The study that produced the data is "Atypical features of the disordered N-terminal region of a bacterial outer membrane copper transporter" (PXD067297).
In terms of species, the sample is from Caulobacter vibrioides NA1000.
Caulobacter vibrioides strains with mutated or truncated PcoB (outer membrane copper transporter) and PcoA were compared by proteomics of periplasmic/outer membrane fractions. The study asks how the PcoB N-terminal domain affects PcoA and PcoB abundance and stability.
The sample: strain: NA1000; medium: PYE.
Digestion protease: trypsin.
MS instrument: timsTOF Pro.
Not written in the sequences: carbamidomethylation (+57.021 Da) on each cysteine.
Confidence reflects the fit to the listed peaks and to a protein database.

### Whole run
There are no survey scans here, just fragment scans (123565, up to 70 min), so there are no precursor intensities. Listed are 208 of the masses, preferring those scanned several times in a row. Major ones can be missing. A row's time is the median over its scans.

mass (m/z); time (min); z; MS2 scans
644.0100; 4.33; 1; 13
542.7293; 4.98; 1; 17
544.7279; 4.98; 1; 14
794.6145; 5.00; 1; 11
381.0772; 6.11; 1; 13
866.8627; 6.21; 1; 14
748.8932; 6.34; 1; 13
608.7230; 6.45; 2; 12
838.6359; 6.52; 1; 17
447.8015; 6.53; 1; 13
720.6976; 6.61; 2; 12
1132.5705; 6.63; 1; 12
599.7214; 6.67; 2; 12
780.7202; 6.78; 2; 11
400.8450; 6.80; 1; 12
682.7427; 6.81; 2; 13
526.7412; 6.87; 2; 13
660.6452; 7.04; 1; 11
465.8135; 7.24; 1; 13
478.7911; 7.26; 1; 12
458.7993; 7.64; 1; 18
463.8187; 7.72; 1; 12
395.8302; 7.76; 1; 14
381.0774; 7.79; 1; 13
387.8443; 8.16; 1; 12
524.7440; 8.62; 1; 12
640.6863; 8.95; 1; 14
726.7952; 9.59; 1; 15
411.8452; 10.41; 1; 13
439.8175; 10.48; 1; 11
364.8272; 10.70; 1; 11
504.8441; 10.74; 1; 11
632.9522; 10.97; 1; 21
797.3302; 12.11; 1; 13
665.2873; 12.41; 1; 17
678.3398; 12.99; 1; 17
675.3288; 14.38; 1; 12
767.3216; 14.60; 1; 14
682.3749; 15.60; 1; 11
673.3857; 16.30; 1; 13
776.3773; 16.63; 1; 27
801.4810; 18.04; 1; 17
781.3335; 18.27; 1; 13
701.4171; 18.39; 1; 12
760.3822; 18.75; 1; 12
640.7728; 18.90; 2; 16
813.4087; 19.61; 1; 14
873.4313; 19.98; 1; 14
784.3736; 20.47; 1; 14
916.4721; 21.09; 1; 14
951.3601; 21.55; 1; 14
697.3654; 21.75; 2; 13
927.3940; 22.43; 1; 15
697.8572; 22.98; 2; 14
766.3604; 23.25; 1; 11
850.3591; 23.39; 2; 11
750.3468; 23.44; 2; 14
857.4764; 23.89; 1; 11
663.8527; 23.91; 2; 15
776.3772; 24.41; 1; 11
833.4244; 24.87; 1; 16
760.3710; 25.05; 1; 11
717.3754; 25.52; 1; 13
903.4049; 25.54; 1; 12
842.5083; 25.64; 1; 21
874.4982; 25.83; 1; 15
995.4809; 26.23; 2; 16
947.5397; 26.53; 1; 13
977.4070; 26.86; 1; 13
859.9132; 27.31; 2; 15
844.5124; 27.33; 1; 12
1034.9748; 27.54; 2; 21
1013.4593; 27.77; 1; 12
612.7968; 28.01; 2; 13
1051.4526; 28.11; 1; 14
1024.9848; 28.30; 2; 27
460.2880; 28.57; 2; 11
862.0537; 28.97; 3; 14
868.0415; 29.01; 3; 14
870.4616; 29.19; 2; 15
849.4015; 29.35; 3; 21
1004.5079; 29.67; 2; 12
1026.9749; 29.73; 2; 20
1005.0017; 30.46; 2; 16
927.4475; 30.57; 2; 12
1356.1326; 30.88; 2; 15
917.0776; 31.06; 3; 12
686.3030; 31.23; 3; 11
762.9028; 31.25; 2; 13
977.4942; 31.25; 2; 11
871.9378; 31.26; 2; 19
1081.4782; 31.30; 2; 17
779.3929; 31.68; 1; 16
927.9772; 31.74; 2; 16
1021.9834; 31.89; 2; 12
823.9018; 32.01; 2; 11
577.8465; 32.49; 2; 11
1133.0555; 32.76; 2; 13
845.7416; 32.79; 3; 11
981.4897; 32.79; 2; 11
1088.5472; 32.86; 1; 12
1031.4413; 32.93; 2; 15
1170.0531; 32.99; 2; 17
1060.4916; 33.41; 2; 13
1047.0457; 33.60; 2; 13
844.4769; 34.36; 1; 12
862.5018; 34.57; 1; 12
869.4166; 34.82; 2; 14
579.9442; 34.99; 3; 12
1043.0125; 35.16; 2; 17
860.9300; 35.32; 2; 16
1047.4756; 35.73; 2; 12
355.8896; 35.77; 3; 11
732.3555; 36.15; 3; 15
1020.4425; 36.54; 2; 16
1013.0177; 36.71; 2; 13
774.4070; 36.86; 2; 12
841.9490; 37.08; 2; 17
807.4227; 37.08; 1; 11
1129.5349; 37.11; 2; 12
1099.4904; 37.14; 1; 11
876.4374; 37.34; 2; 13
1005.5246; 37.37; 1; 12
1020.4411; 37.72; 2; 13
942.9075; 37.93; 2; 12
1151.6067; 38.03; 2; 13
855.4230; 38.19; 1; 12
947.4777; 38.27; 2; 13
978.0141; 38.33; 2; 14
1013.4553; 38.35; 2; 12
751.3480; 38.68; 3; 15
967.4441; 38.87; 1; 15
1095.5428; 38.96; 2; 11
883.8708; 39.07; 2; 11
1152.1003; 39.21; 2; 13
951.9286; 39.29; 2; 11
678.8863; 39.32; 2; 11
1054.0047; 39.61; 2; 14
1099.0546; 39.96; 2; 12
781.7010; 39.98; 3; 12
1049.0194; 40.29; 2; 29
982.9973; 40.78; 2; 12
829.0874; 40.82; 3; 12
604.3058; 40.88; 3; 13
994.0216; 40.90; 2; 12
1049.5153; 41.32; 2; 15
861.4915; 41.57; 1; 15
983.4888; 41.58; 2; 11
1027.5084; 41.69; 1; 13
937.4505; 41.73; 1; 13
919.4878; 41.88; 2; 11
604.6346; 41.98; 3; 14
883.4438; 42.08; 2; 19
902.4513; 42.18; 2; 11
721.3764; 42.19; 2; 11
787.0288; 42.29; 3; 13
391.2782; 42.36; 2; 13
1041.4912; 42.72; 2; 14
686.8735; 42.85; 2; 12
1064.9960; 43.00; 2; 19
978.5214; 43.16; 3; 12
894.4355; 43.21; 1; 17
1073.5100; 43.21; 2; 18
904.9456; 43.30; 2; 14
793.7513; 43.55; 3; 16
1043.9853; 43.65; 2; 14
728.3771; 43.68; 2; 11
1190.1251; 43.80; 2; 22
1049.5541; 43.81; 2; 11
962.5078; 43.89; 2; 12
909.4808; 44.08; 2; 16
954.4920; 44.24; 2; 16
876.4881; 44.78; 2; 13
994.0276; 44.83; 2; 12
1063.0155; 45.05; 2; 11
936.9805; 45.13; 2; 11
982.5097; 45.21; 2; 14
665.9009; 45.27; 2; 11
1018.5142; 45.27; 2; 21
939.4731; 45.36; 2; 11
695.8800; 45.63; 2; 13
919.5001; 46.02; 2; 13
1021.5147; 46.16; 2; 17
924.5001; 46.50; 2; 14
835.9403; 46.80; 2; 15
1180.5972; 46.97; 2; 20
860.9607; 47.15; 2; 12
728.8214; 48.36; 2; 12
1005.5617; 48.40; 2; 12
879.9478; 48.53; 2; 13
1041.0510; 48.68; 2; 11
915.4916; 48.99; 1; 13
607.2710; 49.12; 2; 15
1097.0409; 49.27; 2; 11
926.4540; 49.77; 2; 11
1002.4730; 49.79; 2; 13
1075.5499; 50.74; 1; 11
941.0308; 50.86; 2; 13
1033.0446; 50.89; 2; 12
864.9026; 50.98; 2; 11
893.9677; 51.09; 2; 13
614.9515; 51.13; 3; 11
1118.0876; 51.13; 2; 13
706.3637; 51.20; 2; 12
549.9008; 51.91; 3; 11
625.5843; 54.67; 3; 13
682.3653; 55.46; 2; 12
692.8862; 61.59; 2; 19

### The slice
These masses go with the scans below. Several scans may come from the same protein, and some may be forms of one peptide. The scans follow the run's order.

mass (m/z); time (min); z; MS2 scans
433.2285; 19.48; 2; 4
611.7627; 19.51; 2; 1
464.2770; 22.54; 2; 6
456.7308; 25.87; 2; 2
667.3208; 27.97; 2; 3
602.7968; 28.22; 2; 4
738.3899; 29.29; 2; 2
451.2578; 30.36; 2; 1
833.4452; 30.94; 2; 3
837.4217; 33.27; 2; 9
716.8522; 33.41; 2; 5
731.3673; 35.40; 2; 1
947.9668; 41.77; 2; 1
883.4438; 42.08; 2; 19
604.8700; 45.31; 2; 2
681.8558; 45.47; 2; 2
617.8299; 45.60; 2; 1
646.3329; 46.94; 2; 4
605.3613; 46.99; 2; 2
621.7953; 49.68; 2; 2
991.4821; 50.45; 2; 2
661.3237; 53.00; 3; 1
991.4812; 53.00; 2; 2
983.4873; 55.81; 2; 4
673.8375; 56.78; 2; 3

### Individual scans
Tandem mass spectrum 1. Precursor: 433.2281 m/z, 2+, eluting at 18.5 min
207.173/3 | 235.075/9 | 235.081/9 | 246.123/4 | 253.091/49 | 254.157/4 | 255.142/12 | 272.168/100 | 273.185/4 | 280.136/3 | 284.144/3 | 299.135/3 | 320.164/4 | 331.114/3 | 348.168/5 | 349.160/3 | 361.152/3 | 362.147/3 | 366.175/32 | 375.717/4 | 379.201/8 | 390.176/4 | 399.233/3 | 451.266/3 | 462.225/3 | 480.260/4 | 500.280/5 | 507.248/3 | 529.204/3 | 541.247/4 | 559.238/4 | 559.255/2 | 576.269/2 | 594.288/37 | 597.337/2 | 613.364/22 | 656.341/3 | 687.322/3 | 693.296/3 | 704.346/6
Proposed peptide: DHLIDPR
Conf.: very strong
Source protein: Cytochrome cbb3 oxidase, cytochrome c subunit ccoO (ccoO, A0A0H3C6N3)
Peak assignments: y2 (272.168) | y4 (500.280) | y5 (613.364) | y6^2 (375.717) | b2 (253.091) | b3 (366.175) | b5 (594.288) | y2-17 (255.142) | b2-18 (235.081) | b3-18 (348.168) | b5-18 (576.269)

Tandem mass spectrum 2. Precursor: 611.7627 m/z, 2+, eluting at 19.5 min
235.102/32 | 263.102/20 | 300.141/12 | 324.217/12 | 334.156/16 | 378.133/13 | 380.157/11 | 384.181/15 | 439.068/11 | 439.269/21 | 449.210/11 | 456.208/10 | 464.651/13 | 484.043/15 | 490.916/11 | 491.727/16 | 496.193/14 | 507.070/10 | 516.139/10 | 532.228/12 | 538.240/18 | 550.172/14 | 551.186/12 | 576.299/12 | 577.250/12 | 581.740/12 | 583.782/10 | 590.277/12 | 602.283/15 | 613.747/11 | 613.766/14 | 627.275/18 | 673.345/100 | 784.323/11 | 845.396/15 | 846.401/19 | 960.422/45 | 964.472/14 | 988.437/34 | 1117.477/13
Proposed peptide: DFDGDPNKVSE
Conf.: very strong
Source protein: Cytochrome cbb3 oxidase, cytochrome c subunit ccoO (ccoO, A0A0H3C6N3)
Peak assignments: y3 (334.156) | y5 (576.299) | y6 (673.345) | y8 (845.396) | y9 (960.422) | b2 (263.102) | b3 (378.133) | b5 (550.172) | b9 (988.437) | b10^2 (538.240)

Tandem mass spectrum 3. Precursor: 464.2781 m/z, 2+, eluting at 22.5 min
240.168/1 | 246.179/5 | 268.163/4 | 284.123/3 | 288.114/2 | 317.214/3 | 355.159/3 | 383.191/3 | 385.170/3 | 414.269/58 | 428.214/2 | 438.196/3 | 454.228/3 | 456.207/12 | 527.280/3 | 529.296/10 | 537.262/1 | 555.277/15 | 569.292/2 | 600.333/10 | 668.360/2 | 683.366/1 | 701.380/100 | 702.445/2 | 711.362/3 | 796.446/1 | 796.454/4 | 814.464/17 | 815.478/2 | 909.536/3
Proposed peptide: IITADPAVK
Conf.: very strong
Source protein: Succinate--CoA ligase [ADP-forming] subunit beta (sucC, B8GYZ1)
Peak assignments: y2 (246.179) | y3 (317.214) | y4 (414.269) | y5 (529.296) | y6 (600.333) | y7 (701.380) | y8 (814.464) | y7-18 (683.366) | y8-18 (796.454) | int PAV (268.163) | int ADP (284.123) | int ADPA (355.159) | int DPAV (383.191) | int TADP (385.170)

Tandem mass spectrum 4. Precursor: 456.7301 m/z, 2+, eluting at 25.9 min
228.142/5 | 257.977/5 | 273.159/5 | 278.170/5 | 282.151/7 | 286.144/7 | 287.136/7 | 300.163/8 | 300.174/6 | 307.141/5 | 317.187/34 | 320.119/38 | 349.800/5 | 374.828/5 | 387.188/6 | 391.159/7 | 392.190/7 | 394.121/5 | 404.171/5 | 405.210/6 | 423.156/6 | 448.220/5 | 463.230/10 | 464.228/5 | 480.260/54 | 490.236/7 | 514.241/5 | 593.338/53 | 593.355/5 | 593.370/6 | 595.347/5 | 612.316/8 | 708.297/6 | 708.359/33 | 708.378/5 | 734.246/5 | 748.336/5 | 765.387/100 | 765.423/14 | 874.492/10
Proposed peptide: FGDLYAAR
Conf.: very strong
Source protein: Arginine biosynthesis bifunctional protein ArgJ (argJ, Q9A3Y4)
Peak assignments: y3 (317.187) | y4 (480.260) | y5 (593.338) | y6 (708.359) | y7 (765.387) | b3 (320.119) | y2-18 (228.142) | y3-17 (300.163) | y4-17 (463.230) | p-17^2 (448.220)

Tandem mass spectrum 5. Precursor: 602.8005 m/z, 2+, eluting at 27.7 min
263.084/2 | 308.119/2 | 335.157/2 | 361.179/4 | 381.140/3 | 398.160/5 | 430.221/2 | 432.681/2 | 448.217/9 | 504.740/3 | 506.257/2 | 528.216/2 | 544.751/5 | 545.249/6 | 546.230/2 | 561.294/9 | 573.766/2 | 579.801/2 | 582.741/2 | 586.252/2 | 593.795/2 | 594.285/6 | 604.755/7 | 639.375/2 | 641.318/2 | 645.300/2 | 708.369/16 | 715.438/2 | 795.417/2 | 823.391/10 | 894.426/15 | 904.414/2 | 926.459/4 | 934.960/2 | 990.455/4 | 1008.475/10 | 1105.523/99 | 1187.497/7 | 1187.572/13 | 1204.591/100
Proposed peptide: VPNADFISADR
Conf.: very strong
Source protein: phosphoserine transaminase (CCNA_03323, A0A0H3CCZ2)
Peak assignments: y3 (361.179) | y4 (448.217) | y5 (561.294) | y6 (708.369) | y7 (823.391) | y8 (894.426) | y9 (1008.475) | y9^2 (504.740) | y10 (1105.523) | y9-18 (990.455) | y10-17^2 (544.751) | p-18^2 (593.795) | p-17^2 (594.285) | p (1204.591) | y10-17^2 M+1 (545.249)

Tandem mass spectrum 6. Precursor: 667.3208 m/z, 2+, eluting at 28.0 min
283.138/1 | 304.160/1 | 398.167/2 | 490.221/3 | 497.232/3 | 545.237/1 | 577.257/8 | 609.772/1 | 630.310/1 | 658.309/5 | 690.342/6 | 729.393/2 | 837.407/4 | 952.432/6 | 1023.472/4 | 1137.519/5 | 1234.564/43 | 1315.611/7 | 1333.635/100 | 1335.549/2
Against scan 5, this peptide measures about 129.04 Da heavier. Shifted by that mass: scan 5's y3 to 490.221 (y4 here), y4 to 577.257 (y5 here), y5 to 690.342 (y6 here), y6 to 837.407 (y7 here), y7 to 952.432 (y8 here).
Proposed peptide: VPNADFISADRE
Conf.: very strong
Source protein: phosphoserine transaminase (CCNA_03323, A0A0H3CCZ2)
Peak assignments: y2 (304.160) | y4 (490.221) | y5 (577.257) | y6 (690.342) | y7 (837.407) | y8 (952.432) | y9 (1023.472) | y10 (1137.519) | y11 (1234.564) | b5 (497.232) | p-18^2 (658.309) | p (1333.635) | int PNA (283.138) | int PNAD (398.167) | int PNADF (545.237)

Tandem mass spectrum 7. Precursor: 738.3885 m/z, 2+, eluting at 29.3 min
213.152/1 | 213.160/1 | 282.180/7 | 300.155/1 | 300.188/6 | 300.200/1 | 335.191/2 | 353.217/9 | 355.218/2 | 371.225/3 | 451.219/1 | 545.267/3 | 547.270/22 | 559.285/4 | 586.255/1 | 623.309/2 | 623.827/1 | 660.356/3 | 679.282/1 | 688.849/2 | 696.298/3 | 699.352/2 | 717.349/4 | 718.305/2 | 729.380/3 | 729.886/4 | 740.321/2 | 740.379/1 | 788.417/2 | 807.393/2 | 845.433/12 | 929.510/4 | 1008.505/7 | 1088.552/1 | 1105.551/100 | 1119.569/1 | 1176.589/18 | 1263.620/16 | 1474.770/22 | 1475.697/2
Proposed peptide: VLSAPYGQLPDTSK
Conf.: very strong
Source protein: phosphoserine transaminase (CCNA_03323, A0A0H3CCZ2)
Peak assignments: y3 (335.191) | y5 (547.270) | y6 (660.356) | y7 (788.417) | y8 (845.433) | y9 (1008.505) | y10 (1105.551) | y11 (1176.589) | y12 (1263.620) | y13^2 (688.849) | b2 (213.160) | b3 (300.188) | b4 (371.225) | b9 (929.510) | y12-18^2 (623.309) | b3-18 (282.180) | b4-18 (353.217) | p-18^2 (729.380) | p-17^2 (729.886) | int PYGQL (559.285)

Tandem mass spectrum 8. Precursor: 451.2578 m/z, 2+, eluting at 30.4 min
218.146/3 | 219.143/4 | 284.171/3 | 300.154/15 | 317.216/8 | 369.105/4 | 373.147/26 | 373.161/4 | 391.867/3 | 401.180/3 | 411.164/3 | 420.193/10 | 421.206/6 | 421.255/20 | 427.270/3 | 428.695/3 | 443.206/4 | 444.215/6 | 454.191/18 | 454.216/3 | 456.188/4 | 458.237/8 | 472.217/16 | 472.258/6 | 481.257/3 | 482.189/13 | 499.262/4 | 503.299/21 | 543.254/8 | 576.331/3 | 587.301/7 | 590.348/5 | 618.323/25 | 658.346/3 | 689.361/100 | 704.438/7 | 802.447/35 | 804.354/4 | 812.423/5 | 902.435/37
Proposed peptide: VLADWVAK
Conf.: very strong
Source protein: phosphoserine transaminase (CCNA_03323, A0A0H3CCZ2)
Peak assignments: y2 (218.146) | y3 (317.216) | y4 (503.299) | y5 (618.323) | y6 (689.361) | y7 (802.447) | int LAD (300.154) | int ADW (373.147) | int DWV (401.180) | int ADWV (472.217)

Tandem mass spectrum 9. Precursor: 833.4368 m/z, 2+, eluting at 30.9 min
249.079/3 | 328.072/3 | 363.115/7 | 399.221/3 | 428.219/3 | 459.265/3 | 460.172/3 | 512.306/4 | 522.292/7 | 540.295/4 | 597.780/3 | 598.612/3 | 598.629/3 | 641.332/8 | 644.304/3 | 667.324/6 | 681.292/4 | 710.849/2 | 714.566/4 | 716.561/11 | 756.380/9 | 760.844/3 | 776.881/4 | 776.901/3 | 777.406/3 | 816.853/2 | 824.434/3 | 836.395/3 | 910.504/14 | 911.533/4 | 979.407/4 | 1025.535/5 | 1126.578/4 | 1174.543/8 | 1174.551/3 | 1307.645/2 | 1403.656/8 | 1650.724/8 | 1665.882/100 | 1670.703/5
Proposed peptide: LPDTITDPSPVAGVQR
Conf.: strong
Source protein: HipA-related phosphatidylinositol 3/4-kinase (CCNA_02821, A0A0H3CA27)
Peak assignments: y4 (459.265) | y9 (910.504) | y10 (1025.535) | y11 (1126.578) | y15^2 (776.901) | b5 (540.295) | b7 (756.380) | b5-18 (522.292) | a5 (512.306) | p-18^2 (824.434) | p (1665.882) | y15^2 M+1 (777.406)

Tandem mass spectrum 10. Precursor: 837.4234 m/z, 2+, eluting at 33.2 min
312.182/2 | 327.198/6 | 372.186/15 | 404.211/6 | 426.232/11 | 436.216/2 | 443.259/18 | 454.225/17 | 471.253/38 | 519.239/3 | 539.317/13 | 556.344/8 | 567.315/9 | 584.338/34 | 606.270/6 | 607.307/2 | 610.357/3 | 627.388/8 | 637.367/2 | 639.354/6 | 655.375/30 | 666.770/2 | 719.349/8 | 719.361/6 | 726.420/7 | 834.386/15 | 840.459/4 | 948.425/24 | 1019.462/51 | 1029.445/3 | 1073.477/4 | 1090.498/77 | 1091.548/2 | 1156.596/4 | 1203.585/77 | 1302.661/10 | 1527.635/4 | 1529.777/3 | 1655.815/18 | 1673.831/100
Proposed peptide: SGLNVIAANDLSDGAEK
Conf.: very strong
Source protein: Succinate--CoA ligase [ADP-forming] subunit beta (sucC, B8GYZ1)
Peak assignments: y4 (404.211) | y5 (519.239) | y6 (606.270) | y7 (719.361) | y8 (834.386) | y9 (948.425) | y10 (1019.462) | y11 (1090.498) | y12 (1203.585) | y13 (1302.661) | y15 (1529.777) | b4 (372.186) | b5 (471.253) | b6 (584.338) | b7 (655.375) | b8 (726.420) | b9 (840.459) | y11-17 (1073.477) | b5-17 (454.225) | b6-17 (567.315) | b7-18 (637.367) | a5 (443.259) | a6 (556.344) | p (1673.831)

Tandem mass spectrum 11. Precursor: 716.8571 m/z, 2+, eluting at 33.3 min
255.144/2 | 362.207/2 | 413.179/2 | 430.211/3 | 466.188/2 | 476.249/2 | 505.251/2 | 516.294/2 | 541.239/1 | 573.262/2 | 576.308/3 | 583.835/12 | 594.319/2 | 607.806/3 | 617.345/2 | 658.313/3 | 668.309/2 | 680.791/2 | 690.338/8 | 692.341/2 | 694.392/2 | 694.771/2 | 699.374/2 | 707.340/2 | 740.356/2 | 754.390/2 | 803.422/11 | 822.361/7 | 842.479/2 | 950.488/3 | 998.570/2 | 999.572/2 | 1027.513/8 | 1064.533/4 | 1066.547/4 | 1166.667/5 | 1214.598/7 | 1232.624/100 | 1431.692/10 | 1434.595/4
Proposed peptide: AEPANFLDVGGGASK
Conf.: very strong
Source protein: Succinate--CoA ligase [ADP-forming] subunit beta (sucC, B8GYZ1)
Peak assignments: y4 (362.207) | y6 (476.249) | y8 (690.338) | y9 (803.422) | y10 (950.488) | y11 (1064.533) | y13 (1232.624) | y13-18^2 (607.806) | b5-17 (466.188) | int PANFLD (658.313)

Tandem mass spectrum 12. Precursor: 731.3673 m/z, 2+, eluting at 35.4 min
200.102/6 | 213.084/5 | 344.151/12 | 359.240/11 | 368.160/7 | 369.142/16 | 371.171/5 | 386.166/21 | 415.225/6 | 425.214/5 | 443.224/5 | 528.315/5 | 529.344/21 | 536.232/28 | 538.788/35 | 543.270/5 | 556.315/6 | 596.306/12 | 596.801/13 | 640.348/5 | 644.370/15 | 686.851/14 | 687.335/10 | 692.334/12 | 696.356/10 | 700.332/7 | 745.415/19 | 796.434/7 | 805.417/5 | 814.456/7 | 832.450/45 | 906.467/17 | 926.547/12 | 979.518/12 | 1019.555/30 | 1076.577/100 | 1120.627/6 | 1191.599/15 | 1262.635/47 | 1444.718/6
Proposed peptide: AQADPFSTDAVALR
Conf.: very strong
Source protein: Cytochrome cbb3 oxidase, cytochrome c subunit ccoO (ccoO, A0A0H3C6N3)
Peak assignments: y3 (359.240) | y5 (529.344) | y6 (644.370) | y7 (745.415) | y8 (832.450) | y9 (979.518) | y10 (1076.577) | y10^2 (538.788) | y11 (1191.599) | y11^2 (596.306) | y12 (1262.635) | b2 (200.102) | b4 (386.166) | y13-18^2 (686.851) | y13-17^2 (687.335) | b4-17 (369.142)

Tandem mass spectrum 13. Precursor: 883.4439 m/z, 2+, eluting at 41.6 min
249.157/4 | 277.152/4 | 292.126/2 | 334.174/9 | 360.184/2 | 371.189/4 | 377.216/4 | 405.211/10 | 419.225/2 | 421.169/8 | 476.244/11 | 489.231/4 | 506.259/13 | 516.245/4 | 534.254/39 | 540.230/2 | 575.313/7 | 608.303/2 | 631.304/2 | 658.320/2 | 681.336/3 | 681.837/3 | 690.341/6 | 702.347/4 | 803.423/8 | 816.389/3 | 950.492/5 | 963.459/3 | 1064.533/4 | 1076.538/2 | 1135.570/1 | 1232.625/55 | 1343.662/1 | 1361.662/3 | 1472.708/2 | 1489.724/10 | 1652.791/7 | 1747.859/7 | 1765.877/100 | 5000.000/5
Relative to scan 11, this peptide measures about 333.17 Da heavier. Recurring here: that scan's y6, y8, y9, y10, y11 and y13.
Proposed peptide: LYGAEPANFLDVGGGASK
Conf.: very strong
Source protein: Succinate--CoA ligase [ADP-forming] subunit beta (sucC, B8GYZ1)
Peak assignments: y5 (419.225) | y6 (476.244) | y7 (575.313) | y8 (690.341) | y9 (803.423) | y10 (950.492) | y11 (1064.533) | y12 (1135.570) | y13 (1232.625) | y14 (1361.662) | y14^2 (681.336) | y16 (1489.724) | y17 (1652.791) | b2 (277.152) | b3 (334.174) | b4 (405.211) | b5 (534.254) | b6 (631.304) | b7 (702.347) | b8 (816.389) | b9 (963.459) | b10 (1076.538) | y13-17^2 (608.303) | y14-18 (1343.662) | y16-17 (1472.708) | b5-18 (516.245) | a2 (249.157) | a4 (377.216) | a5 (506.259) | p (1765.877) | int YGA (292.126) | int YGAE (421.169) | int PANFLD (658.320) | y14^2 M+1 (681.837)

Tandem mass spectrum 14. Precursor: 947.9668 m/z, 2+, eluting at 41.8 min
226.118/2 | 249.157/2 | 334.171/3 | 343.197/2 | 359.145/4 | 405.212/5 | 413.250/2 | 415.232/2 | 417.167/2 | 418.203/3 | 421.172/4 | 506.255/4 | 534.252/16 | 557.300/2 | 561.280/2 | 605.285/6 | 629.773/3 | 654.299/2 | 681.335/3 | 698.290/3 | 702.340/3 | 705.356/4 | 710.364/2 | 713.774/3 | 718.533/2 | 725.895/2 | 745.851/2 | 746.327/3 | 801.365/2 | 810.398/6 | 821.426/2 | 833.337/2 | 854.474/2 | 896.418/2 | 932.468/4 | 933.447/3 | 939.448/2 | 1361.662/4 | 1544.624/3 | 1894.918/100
Against scan 13, the neutral mass is about 129.05 Da heavier. Recurring here: scan 13's b3, b4, b5 and b7. Shifted by that mass, divided by the ion's charge: that scan's y6 to 605.285 (y7 here), y9 to 932.468 (y10 here), y13 to 1361.662 (y14 here), y14^2 to 745.851 (y15^2 here).
Proposed peptide: LYGAEPANFLDVGGGASKE
Conf.: strong
Source protein: Succinate--CoA ligase [ADP-forming] subunit beta (sucC, B8GYZ1)
Peak assignments: y7 (605.285) | y10 (932.468) | y14 (1361.662) | y14^2 (681.335) | y15^2 (745.851) | b3 (334.171) | b4 (405.212) | b5 (534.252) | b7 (702.340) | y9-18 (801.365) | a2 (249.157) | a5 (506.255) | p-17^2 (939.448) | p (1894.918) | int YGAE (421.172)

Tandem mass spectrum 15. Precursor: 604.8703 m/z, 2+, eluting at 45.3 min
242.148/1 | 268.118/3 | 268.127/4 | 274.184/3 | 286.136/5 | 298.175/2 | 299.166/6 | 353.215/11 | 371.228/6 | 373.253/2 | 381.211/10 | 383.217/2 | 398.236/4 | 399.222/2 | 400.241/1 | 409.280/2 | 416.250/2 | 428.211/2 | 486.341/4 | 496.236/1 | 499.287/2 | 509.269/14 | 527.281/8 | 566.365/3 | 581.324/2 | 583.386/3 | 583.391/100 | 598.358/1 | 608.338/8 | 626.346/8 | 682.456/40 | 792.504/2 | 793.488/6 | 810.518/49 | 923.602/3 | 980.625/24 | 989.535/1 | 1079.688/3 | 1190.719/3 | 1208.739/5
Proposed peptide: EVGLQVPLVVR
Conf.: very strong
Source protein: Succinate--CoA ligase [ADP-forming] subunit beta (sucC, B8GYZ1)
Peak assignments: y2 (274.184) | y3 (373.253) | y4 (486.341) | y5 (583.391) | y6 (682.456) | y7 (810.518) | y8 (923.602) | y9 (980.625) | y10 (1079.688) | b3 (286.136) | b4 (399.222) | b5 (527.281) | b6 (626.346) | y5-17 (566.365) | y7-17 (793.488) | b3-18 (268.127) | b4-18 (381.211) | b5-18 (509.269) | b6-18 (608.338) | a4 (371.228) | a5 (499.287) | int LQ (242.148) | int VGLQ (398.236) | int VPLV (409.280)

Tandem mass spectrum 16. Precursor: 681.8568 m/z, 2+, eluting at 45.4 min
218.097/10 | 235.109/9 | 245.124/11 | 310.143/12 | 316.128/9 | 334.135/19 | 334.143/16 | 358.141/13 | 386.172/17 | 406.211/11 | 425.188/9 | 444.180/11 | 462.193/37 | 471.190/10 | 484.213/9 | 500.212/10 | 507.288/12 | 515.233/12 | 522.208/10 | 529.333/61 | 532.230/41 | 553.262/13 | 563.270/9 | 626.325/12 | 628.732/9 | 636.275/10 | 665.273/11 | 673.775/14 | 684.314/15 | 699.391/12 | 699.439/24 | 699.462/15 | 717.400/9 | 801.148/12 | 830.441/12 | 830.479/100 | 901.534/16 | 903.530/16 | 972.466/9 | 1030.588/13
Proposed peptide: DFAQAMGLPATLK
Conf.: strong
Source protein: HipA-related phosphatidylinositol 3/4-kinase (CCNA_02821, A0A0H3CA27)
Peak assignments: y5 (529.333) | y7 (699.439) | y8 (830.479) | y9 (901.534) | b3 (334.143) | b4 (462.193) | b3-18 (316.128) | b4-18 (444.180) | b5-18 (515.233) | a2 (235.109)

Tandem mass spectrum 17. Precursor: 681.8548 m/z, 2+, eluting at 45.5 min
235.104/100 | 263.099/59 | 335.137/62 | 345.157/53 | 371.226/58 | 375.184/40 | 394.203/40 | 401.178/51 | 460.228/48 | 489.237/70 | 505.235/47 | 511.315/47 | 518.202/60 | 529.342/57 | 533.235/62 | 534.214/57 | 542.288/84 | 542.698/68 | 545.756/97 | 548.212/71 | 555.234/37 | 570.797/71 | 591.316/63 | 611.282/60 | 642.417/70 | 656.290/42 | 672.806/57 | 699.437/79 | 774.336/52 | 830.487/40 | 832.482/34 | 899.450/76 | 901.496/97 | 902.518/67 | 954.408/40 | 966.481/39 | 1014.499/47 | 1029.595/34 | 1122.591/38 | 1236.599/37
Same precursor as scan 16 and at about the same time. Shared peaks include scan 16's y5, y7 and y8.
Proposed peptide: DFAQAMGLPATLK
Conf.: very strong
Source protein: HipA-related phosphatidylinositol 3/4-kinase (CCNA_02821, A0A0H3CA27)
Peak assignments: y5 (529.342) | y6 (642.417) | y7 (699.437) | y8 (830.487) | y10 (1029.595) | b2 (263.099) | b5 (533.235) | y5-18 (511.315) | y11-17^2 (542.288) | a2 (235.104)

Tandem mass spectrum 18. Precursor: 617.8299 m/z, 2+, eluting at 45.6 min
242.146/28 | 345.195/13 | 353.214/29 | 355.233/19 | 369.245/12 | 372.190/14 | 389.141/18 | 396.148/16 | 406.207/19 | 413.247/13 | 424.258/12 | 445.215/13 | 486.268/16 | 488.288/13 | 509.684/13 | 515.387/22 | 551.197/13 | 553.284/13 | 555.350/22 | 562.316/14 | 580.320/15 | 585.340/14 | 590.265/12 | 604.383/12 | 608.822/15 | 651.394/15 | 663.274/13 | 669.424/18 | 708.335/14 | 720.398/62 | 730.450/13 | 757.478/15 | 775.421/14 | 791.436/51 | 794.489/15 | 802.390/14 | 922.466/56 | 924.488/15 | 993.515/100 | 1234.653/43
Proposed peptide: AGLAMATMDIIK
Conf.: strong
Source protein: Succinate--CoA ligase [ADP-forming] subunit beta (sucC, B8GYZ1)
Peak assignments: y6 (720.398) | y7 (791.436) | y9 (993.515) | p-18^2 (608.822) | p (1234.653)

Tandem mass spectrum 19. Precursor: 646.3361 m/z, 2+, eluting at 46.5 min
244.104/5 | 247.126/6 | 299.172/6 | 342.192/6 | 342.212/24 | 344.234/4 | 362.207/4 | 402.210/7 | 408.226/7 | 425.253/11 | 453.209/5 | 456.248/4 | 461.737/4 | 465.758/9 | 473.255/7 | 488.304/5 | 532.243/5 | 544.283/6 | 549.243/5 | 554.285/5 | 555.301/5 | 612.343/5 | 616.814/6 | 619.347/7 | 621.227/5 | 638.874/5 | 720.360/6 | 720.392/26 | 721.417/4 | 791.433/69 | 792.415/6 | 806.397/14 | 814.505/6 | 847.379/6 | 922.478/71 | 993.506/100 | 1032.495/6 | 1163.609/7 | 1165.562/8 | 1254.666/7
Relative to scan 18, the neutral mass is about 57.01 Da heavier. Recurring here: that scan's y6, y7 and y9.
Proposed peptide: GAGLAMATMDIIK
Conf.: very strong
Source protein: Succinate--CoA ligase [ADP-forming] subunit beta (sucC, B8GYZ1)
Peak assignments: y4 (488.304) | y5 (619.347) | y6 (720.392) | y7 (791.433) | y8 (922.478) | y8^2 (461.737) | y9 (993.506) | y11 (1163.609) | b4 (299.172) | b11 (1032.495) | b7-18 (554.285)

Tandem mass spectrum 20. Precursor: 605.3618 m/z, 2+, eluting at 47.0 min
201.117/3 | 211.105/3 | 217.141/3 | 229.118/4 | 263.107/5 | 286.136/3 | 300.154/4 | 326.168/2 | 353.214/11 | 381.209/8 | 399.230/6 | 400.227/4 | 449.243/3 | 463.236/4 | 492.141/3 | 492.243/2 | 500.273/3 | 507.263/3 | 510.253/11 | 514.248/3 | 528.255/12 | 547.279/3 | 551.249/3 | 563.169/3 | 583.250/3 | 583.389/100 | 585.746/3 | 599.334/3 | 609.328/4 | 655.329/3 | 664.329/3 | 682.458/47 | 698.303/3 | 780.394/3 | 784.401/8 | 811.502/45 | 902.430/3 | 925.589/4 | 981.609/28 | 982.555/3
Against scan 15, the neutral mass is about 0.98 Da heavier. The peaks in common include scan 15's b3, b4, y5 and y6. Shifted by that mass: that scan's y7 to 811.502, y9 to 981.609.
Proposed peptide: EVGLQ[Deamidated]VPLVVR
Conf.: very strong
Source protein: Succinate--CoA ligase [ADP-forming] subunit beta (sucC, B8GYZ1)
Peak assignments: y5 (583.389) | y6 (682.458) | y7 (811.502) | y9 (981.609) | b2 (229.118) | b3 (286.136) | b4 (399.230) | b2-18 (211.105) | b4-18 (381.209) | b5-18 (510.253) | b6-18 (609.328) | int GLQ[Deamidated] (300.154) | int Q[Deamidated]VP (326.168)

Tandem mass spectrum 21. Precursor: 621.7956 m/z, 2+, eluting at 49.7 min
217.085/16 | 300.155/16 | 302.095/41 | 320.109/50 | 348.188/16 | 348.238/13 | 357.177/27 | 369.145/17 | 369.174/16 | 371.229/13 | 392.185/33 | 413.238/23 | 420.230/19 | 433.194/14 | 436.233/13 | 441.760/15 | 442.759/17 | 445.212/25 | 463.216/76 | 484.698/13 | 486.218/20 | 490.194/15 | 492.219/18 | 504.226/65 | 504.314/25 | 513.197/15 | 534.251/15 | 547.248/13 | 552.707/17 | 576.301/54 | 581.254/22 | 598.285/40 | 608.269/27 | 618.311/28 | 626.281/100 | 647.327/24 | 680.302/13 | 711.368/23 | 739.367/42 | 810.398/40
Proposed peptide: YDLAYIALDGE
Conf.: very strong
Source protein: Succinate--CoA ligase [ADP-forming] subunit beta (sucC, B8GYZ1)
Peak assignments: y3 (320.109) | y4 (433.194) | y5 (504.226) | b3 (392.185) | b4 (463.216) | b5 (626.281) | b6 (739.367) | b7 (810.398) | y3-18 (302.095) | y5-18 (486.218) | b4-18 (445.212) | b5-18 (608.269) | a5 (598.285) | a6 (711.368) | int DLA (300.155) | int ALDG (357.177) | int IALD (413.238)

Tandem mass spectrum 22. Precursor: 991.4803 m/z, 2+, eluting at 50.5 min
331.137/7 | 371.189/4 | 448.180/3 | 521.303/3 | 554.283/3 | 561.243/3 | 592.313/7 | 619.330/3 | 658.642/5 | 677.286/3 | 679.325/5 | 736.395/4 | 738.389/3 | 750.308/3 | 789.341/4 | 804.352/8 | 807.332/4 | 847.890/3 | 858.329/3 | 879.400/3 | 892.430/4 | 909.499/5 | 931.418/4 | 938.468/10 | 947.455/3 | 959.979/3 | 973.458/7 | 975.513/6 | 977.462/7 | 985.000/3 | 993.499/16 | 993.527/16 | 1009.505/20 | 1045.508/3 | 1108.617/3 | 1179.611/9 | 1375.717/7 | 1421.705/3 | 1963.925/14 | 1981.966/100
Proposed peptide: IGCMVNGAGLAMATM[Oxidation]DIIK
Conf.: moderate
Also possible: IGCMVNGAGLAM[Oxidation]ATMDIIK [very weak]
Source protein: Succinate--CoA ligase [ADP-forming] subunit beta (sucC, B8GYZ1)
Peak assignments, taking the likeliest candidate: y6 (736.395) | y8 (938.468) | y9 (1009.505) | y11 (1179.611) | y14 (1421.705) | b3 (331.137) | b5 (561.243) | b10 (973.458) | p (1981.966)

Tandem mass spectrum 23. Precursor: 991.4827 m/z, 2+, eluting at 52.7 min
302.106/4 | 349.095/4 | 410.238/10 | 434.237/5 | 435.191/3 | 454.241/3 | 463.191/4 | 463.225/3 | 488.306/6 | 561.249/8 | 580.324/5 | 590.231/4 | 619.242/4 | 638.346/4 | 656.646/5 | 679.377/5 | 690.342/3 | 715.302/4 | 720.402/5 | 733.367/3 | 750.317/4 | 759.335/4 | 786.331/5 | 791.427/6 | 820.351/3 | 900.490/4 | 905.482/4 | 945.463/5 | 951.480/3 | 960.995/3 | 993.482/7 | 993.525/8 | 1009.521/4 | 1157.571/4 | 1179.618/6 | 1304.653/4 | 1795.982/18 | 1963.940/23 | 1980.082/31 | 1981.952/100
Against scan 19, the neutral mass is about 690.29 Da heavier. Shared peaks include scan 19's y4, y6 and y7.
Proposed peptide: IGCMVNGAGLAM[Oxidation]ATMDIIK
Conf.: strong
Source protein: Succinate--CoA ligase [ADP-forming] subunit beta (sucC, B8GYZ1)
Peak assignments: y4 (488.306) | y6 (720.402) | y7 (791.427) | y9 (1009.521) | y11 (1179.618) | b5 (561.249) | b7-17 (715.302) | b8-17 (786.331) | p (1981.952)

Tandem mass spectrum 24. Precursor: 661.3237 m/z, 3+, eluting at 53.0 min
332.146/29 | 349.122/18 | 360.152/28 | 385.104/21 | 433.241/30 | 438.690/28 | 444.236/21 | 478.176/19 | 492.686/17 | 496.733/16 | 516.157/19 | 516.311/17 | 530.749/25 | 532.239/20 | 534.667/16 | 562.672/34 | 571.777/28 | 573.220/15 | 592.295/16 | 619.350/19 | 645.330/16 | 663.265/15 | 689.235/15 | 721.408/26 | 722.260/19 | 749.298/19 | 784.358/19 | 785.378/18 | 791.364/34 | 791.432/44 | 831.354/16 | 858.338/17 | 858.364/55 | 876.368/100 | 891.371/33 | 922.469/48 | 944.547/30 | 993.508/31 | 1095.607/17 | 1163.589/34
Relative to scan 19, the neutral mass is about 690.29 Da heavier. Recurring here: scan 19's y5, y7, y8 and y9.
Proposed peptide: IGCM[Oxidation]VNGAGLAMATMDIIK
Conf.: strong
Source protein: Succinate--CoA ligase [ADP-forming] subunit beta (sucC, B8GYZ1)
Peak assignments: y5 (619.350) | y7 (791.432) | y8 (922.469) | y9 (993.508) | b4 (478.176) | b9 (876.368) | b9-18 (858.364)

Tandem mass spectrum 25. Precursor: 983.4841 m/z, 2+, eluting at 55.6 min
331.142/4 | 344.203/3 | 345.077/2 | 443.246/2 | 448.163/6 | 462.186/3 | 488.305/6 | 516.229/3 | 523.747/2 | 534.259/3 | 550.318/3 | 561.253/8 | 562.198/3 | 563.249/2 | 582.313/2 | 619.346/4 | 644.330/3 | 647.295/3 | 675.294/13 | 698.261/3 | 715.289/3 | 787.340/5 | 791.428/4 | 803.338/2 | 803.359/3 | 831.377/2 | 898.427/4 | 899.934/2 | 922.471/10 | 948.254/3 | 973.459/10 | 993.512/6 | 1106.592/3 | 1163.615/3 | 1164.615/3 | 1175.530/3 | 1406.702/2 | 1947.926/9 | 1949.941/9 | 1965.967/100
Against scan 24, the neutral mass is about 16.00 Da lighter. The peaks in common include scan 24's y5, y7, y8 and y9. Moved by the same mass: that scan's b4 to 462.186.
Proposed peptide: IGCMVNGAGLAMATMDIIK
Conf.: very strong
Source protein: Succinate--CoA ligase [ADP-forming] subunit beta (sucC, B8GYZ1)
Peak assignments: y4 (488.305) | y5 (619.346) | y7 (791.428) | y8 (922.471) | y9 (993.512) | y10 (1106.592) | y11 (1163.615) | y11^2 (582.313) | y17^2 (898.427) | b3 (331.142) | b4 (462.186) | b5 (561.253) | b6 (675.294) | b8 (803.359) | b10 (973.459) | b12 (1175.530) | b7-17 (715.289) | a6 (647.295) | p (1965.967) | y11 M+1 (1164.615)

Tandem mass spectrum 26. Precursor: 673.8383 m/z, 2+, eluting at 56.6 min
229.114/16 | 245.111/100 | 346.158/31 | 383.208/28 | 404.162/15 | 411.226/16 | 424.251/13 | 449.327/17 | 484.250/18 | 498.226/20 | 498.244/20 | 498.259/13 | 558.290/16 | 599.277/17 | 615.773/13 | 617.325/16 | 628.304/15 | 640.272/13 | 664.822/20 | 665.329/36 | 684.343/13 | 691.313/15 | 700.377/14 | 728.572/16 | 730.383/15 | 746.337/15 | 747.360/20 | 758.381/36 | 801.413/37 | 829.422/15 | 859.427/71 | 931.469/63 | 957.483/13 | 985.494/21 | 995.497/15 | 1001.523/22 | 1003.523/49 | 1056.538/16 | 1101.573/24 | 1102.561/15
Proposed peptide: TPWVDFLAATPE
Conf.: very strong
Source protein: phosphoserine transaminase (CCNA_03323, A0A0H3CCZ2)
Peak assignments: y2 (245.111) | y3 (346.158) | b4 (484.250) | b5 (599.277) | b6 (746.337) | b7 (859.427) | p-18^2 (664.822) | int PWVD (498.226) | int PWVDFL (758.381)

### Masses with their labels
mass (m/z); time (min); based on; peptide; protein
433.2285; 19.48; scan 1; DHLIDPR; ccoO
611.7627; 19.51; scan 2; DFDGDPNKVSE; ccoO
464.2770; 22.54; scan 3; IITADPAVK; sucC
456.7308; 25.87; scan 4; FGDLYAAR; argJ
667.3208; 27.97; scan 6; VPNADFISADRE; phosphoserine transaminase (A0A0H3CCZ2)
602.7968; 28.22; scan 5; VPNADFISADR; phosphoserine transaminase (A0A0H3CCZ2)
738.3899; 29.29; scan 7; VLSAPYGQLPDTSK; phosphoserine transaminase (A0A0H3CCZ2)
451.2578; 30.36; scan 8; VLADWVAK; phosphoserine transaminase (A0A0H3CCZ2)
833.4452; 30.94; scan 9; LPDTITDPSPVAGVQR; HipA-related phosphatidylinositol 3/4-kinase (A0A0H3CA27)
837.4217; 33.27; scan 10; SGLNVIAANDLSDGAEK; sucC
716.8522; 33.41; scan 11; AEPANFLDVGGGASK; sucC
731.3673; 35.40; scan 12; AQADPFSTDAVALR; ccoO
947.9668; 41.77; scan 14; LYGAEPANFLDVGGGASKE; sucC
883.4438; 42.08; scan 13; LYGAEPANFLDVGGGASK; sucC
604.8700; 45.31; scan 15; EVGLQVPLVVR; sucC
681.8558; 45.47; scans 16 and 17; DFAQAMGLPATLK; HipA-related phosphatidylinositol 3/4-kinase (A0A0H3CA27)
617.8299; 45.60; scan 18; AGLAMATMDIIK; sucC
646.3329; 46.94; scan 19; GAGLAMATMDIIK; sucC
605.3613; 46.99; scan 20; EVGLQ[Deamidated]VPLVVR; sucC
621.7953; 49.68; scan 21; YDLAYIALDGE; sucC
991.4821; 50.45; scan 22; IGCMVNGAGLAMATM[Oxidation]DIIK (site uncertain); sucC
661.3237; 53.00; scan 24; IGCM[Oxidation]VNGAGLAMATMDIIK; sucC
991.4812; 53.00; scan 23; IGCMVNGAGLAM[Oxidation]ATMDIIK; sucC
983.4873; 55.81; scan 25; IGCMVNGAGLAMATMDIIK; sucC
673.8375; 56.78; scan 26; TPWVDFLAATPE; phosphoserine transaminase (A0A0H3CCZ2)

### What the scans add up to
- Scans 1, 2 and 12: 3 peptides of Cytochrome cbb3 oxidase, cytochrome c subunit ccoO (ccoO, A0A0H3C6N3). These scans cover residues 126-132, 184-197 and 208-218 of its 247 residues.
- Scans 3, 10, 11, 13, 14, 15, 18, 19, 20, 21, 22, 23, 24 and 25: 10 peptides of Succinate--CoA ligase [ADP-forming] subunit beta (sucC, B8GYZ1). These scans cover residues 258-306, 314-322, 348-358 and 374-390 of its 399 residues.
- Scans 5, 6, 7, 8 and 26: 5 peptides of phosphoserine transaminase (CCNA_03323, A0A0H3CCZ2). These scans cover residues 121-134, 154-165 and 289-308 of its 396 residues.
- Scans 9, 16 and 17: 2 peptides of HipA-related phosphatidylinositol 3/4-kinase (CCNA_02821, A0A0H3CA27). These scans cover residues 145-160 and 249-261 of its 444 residues.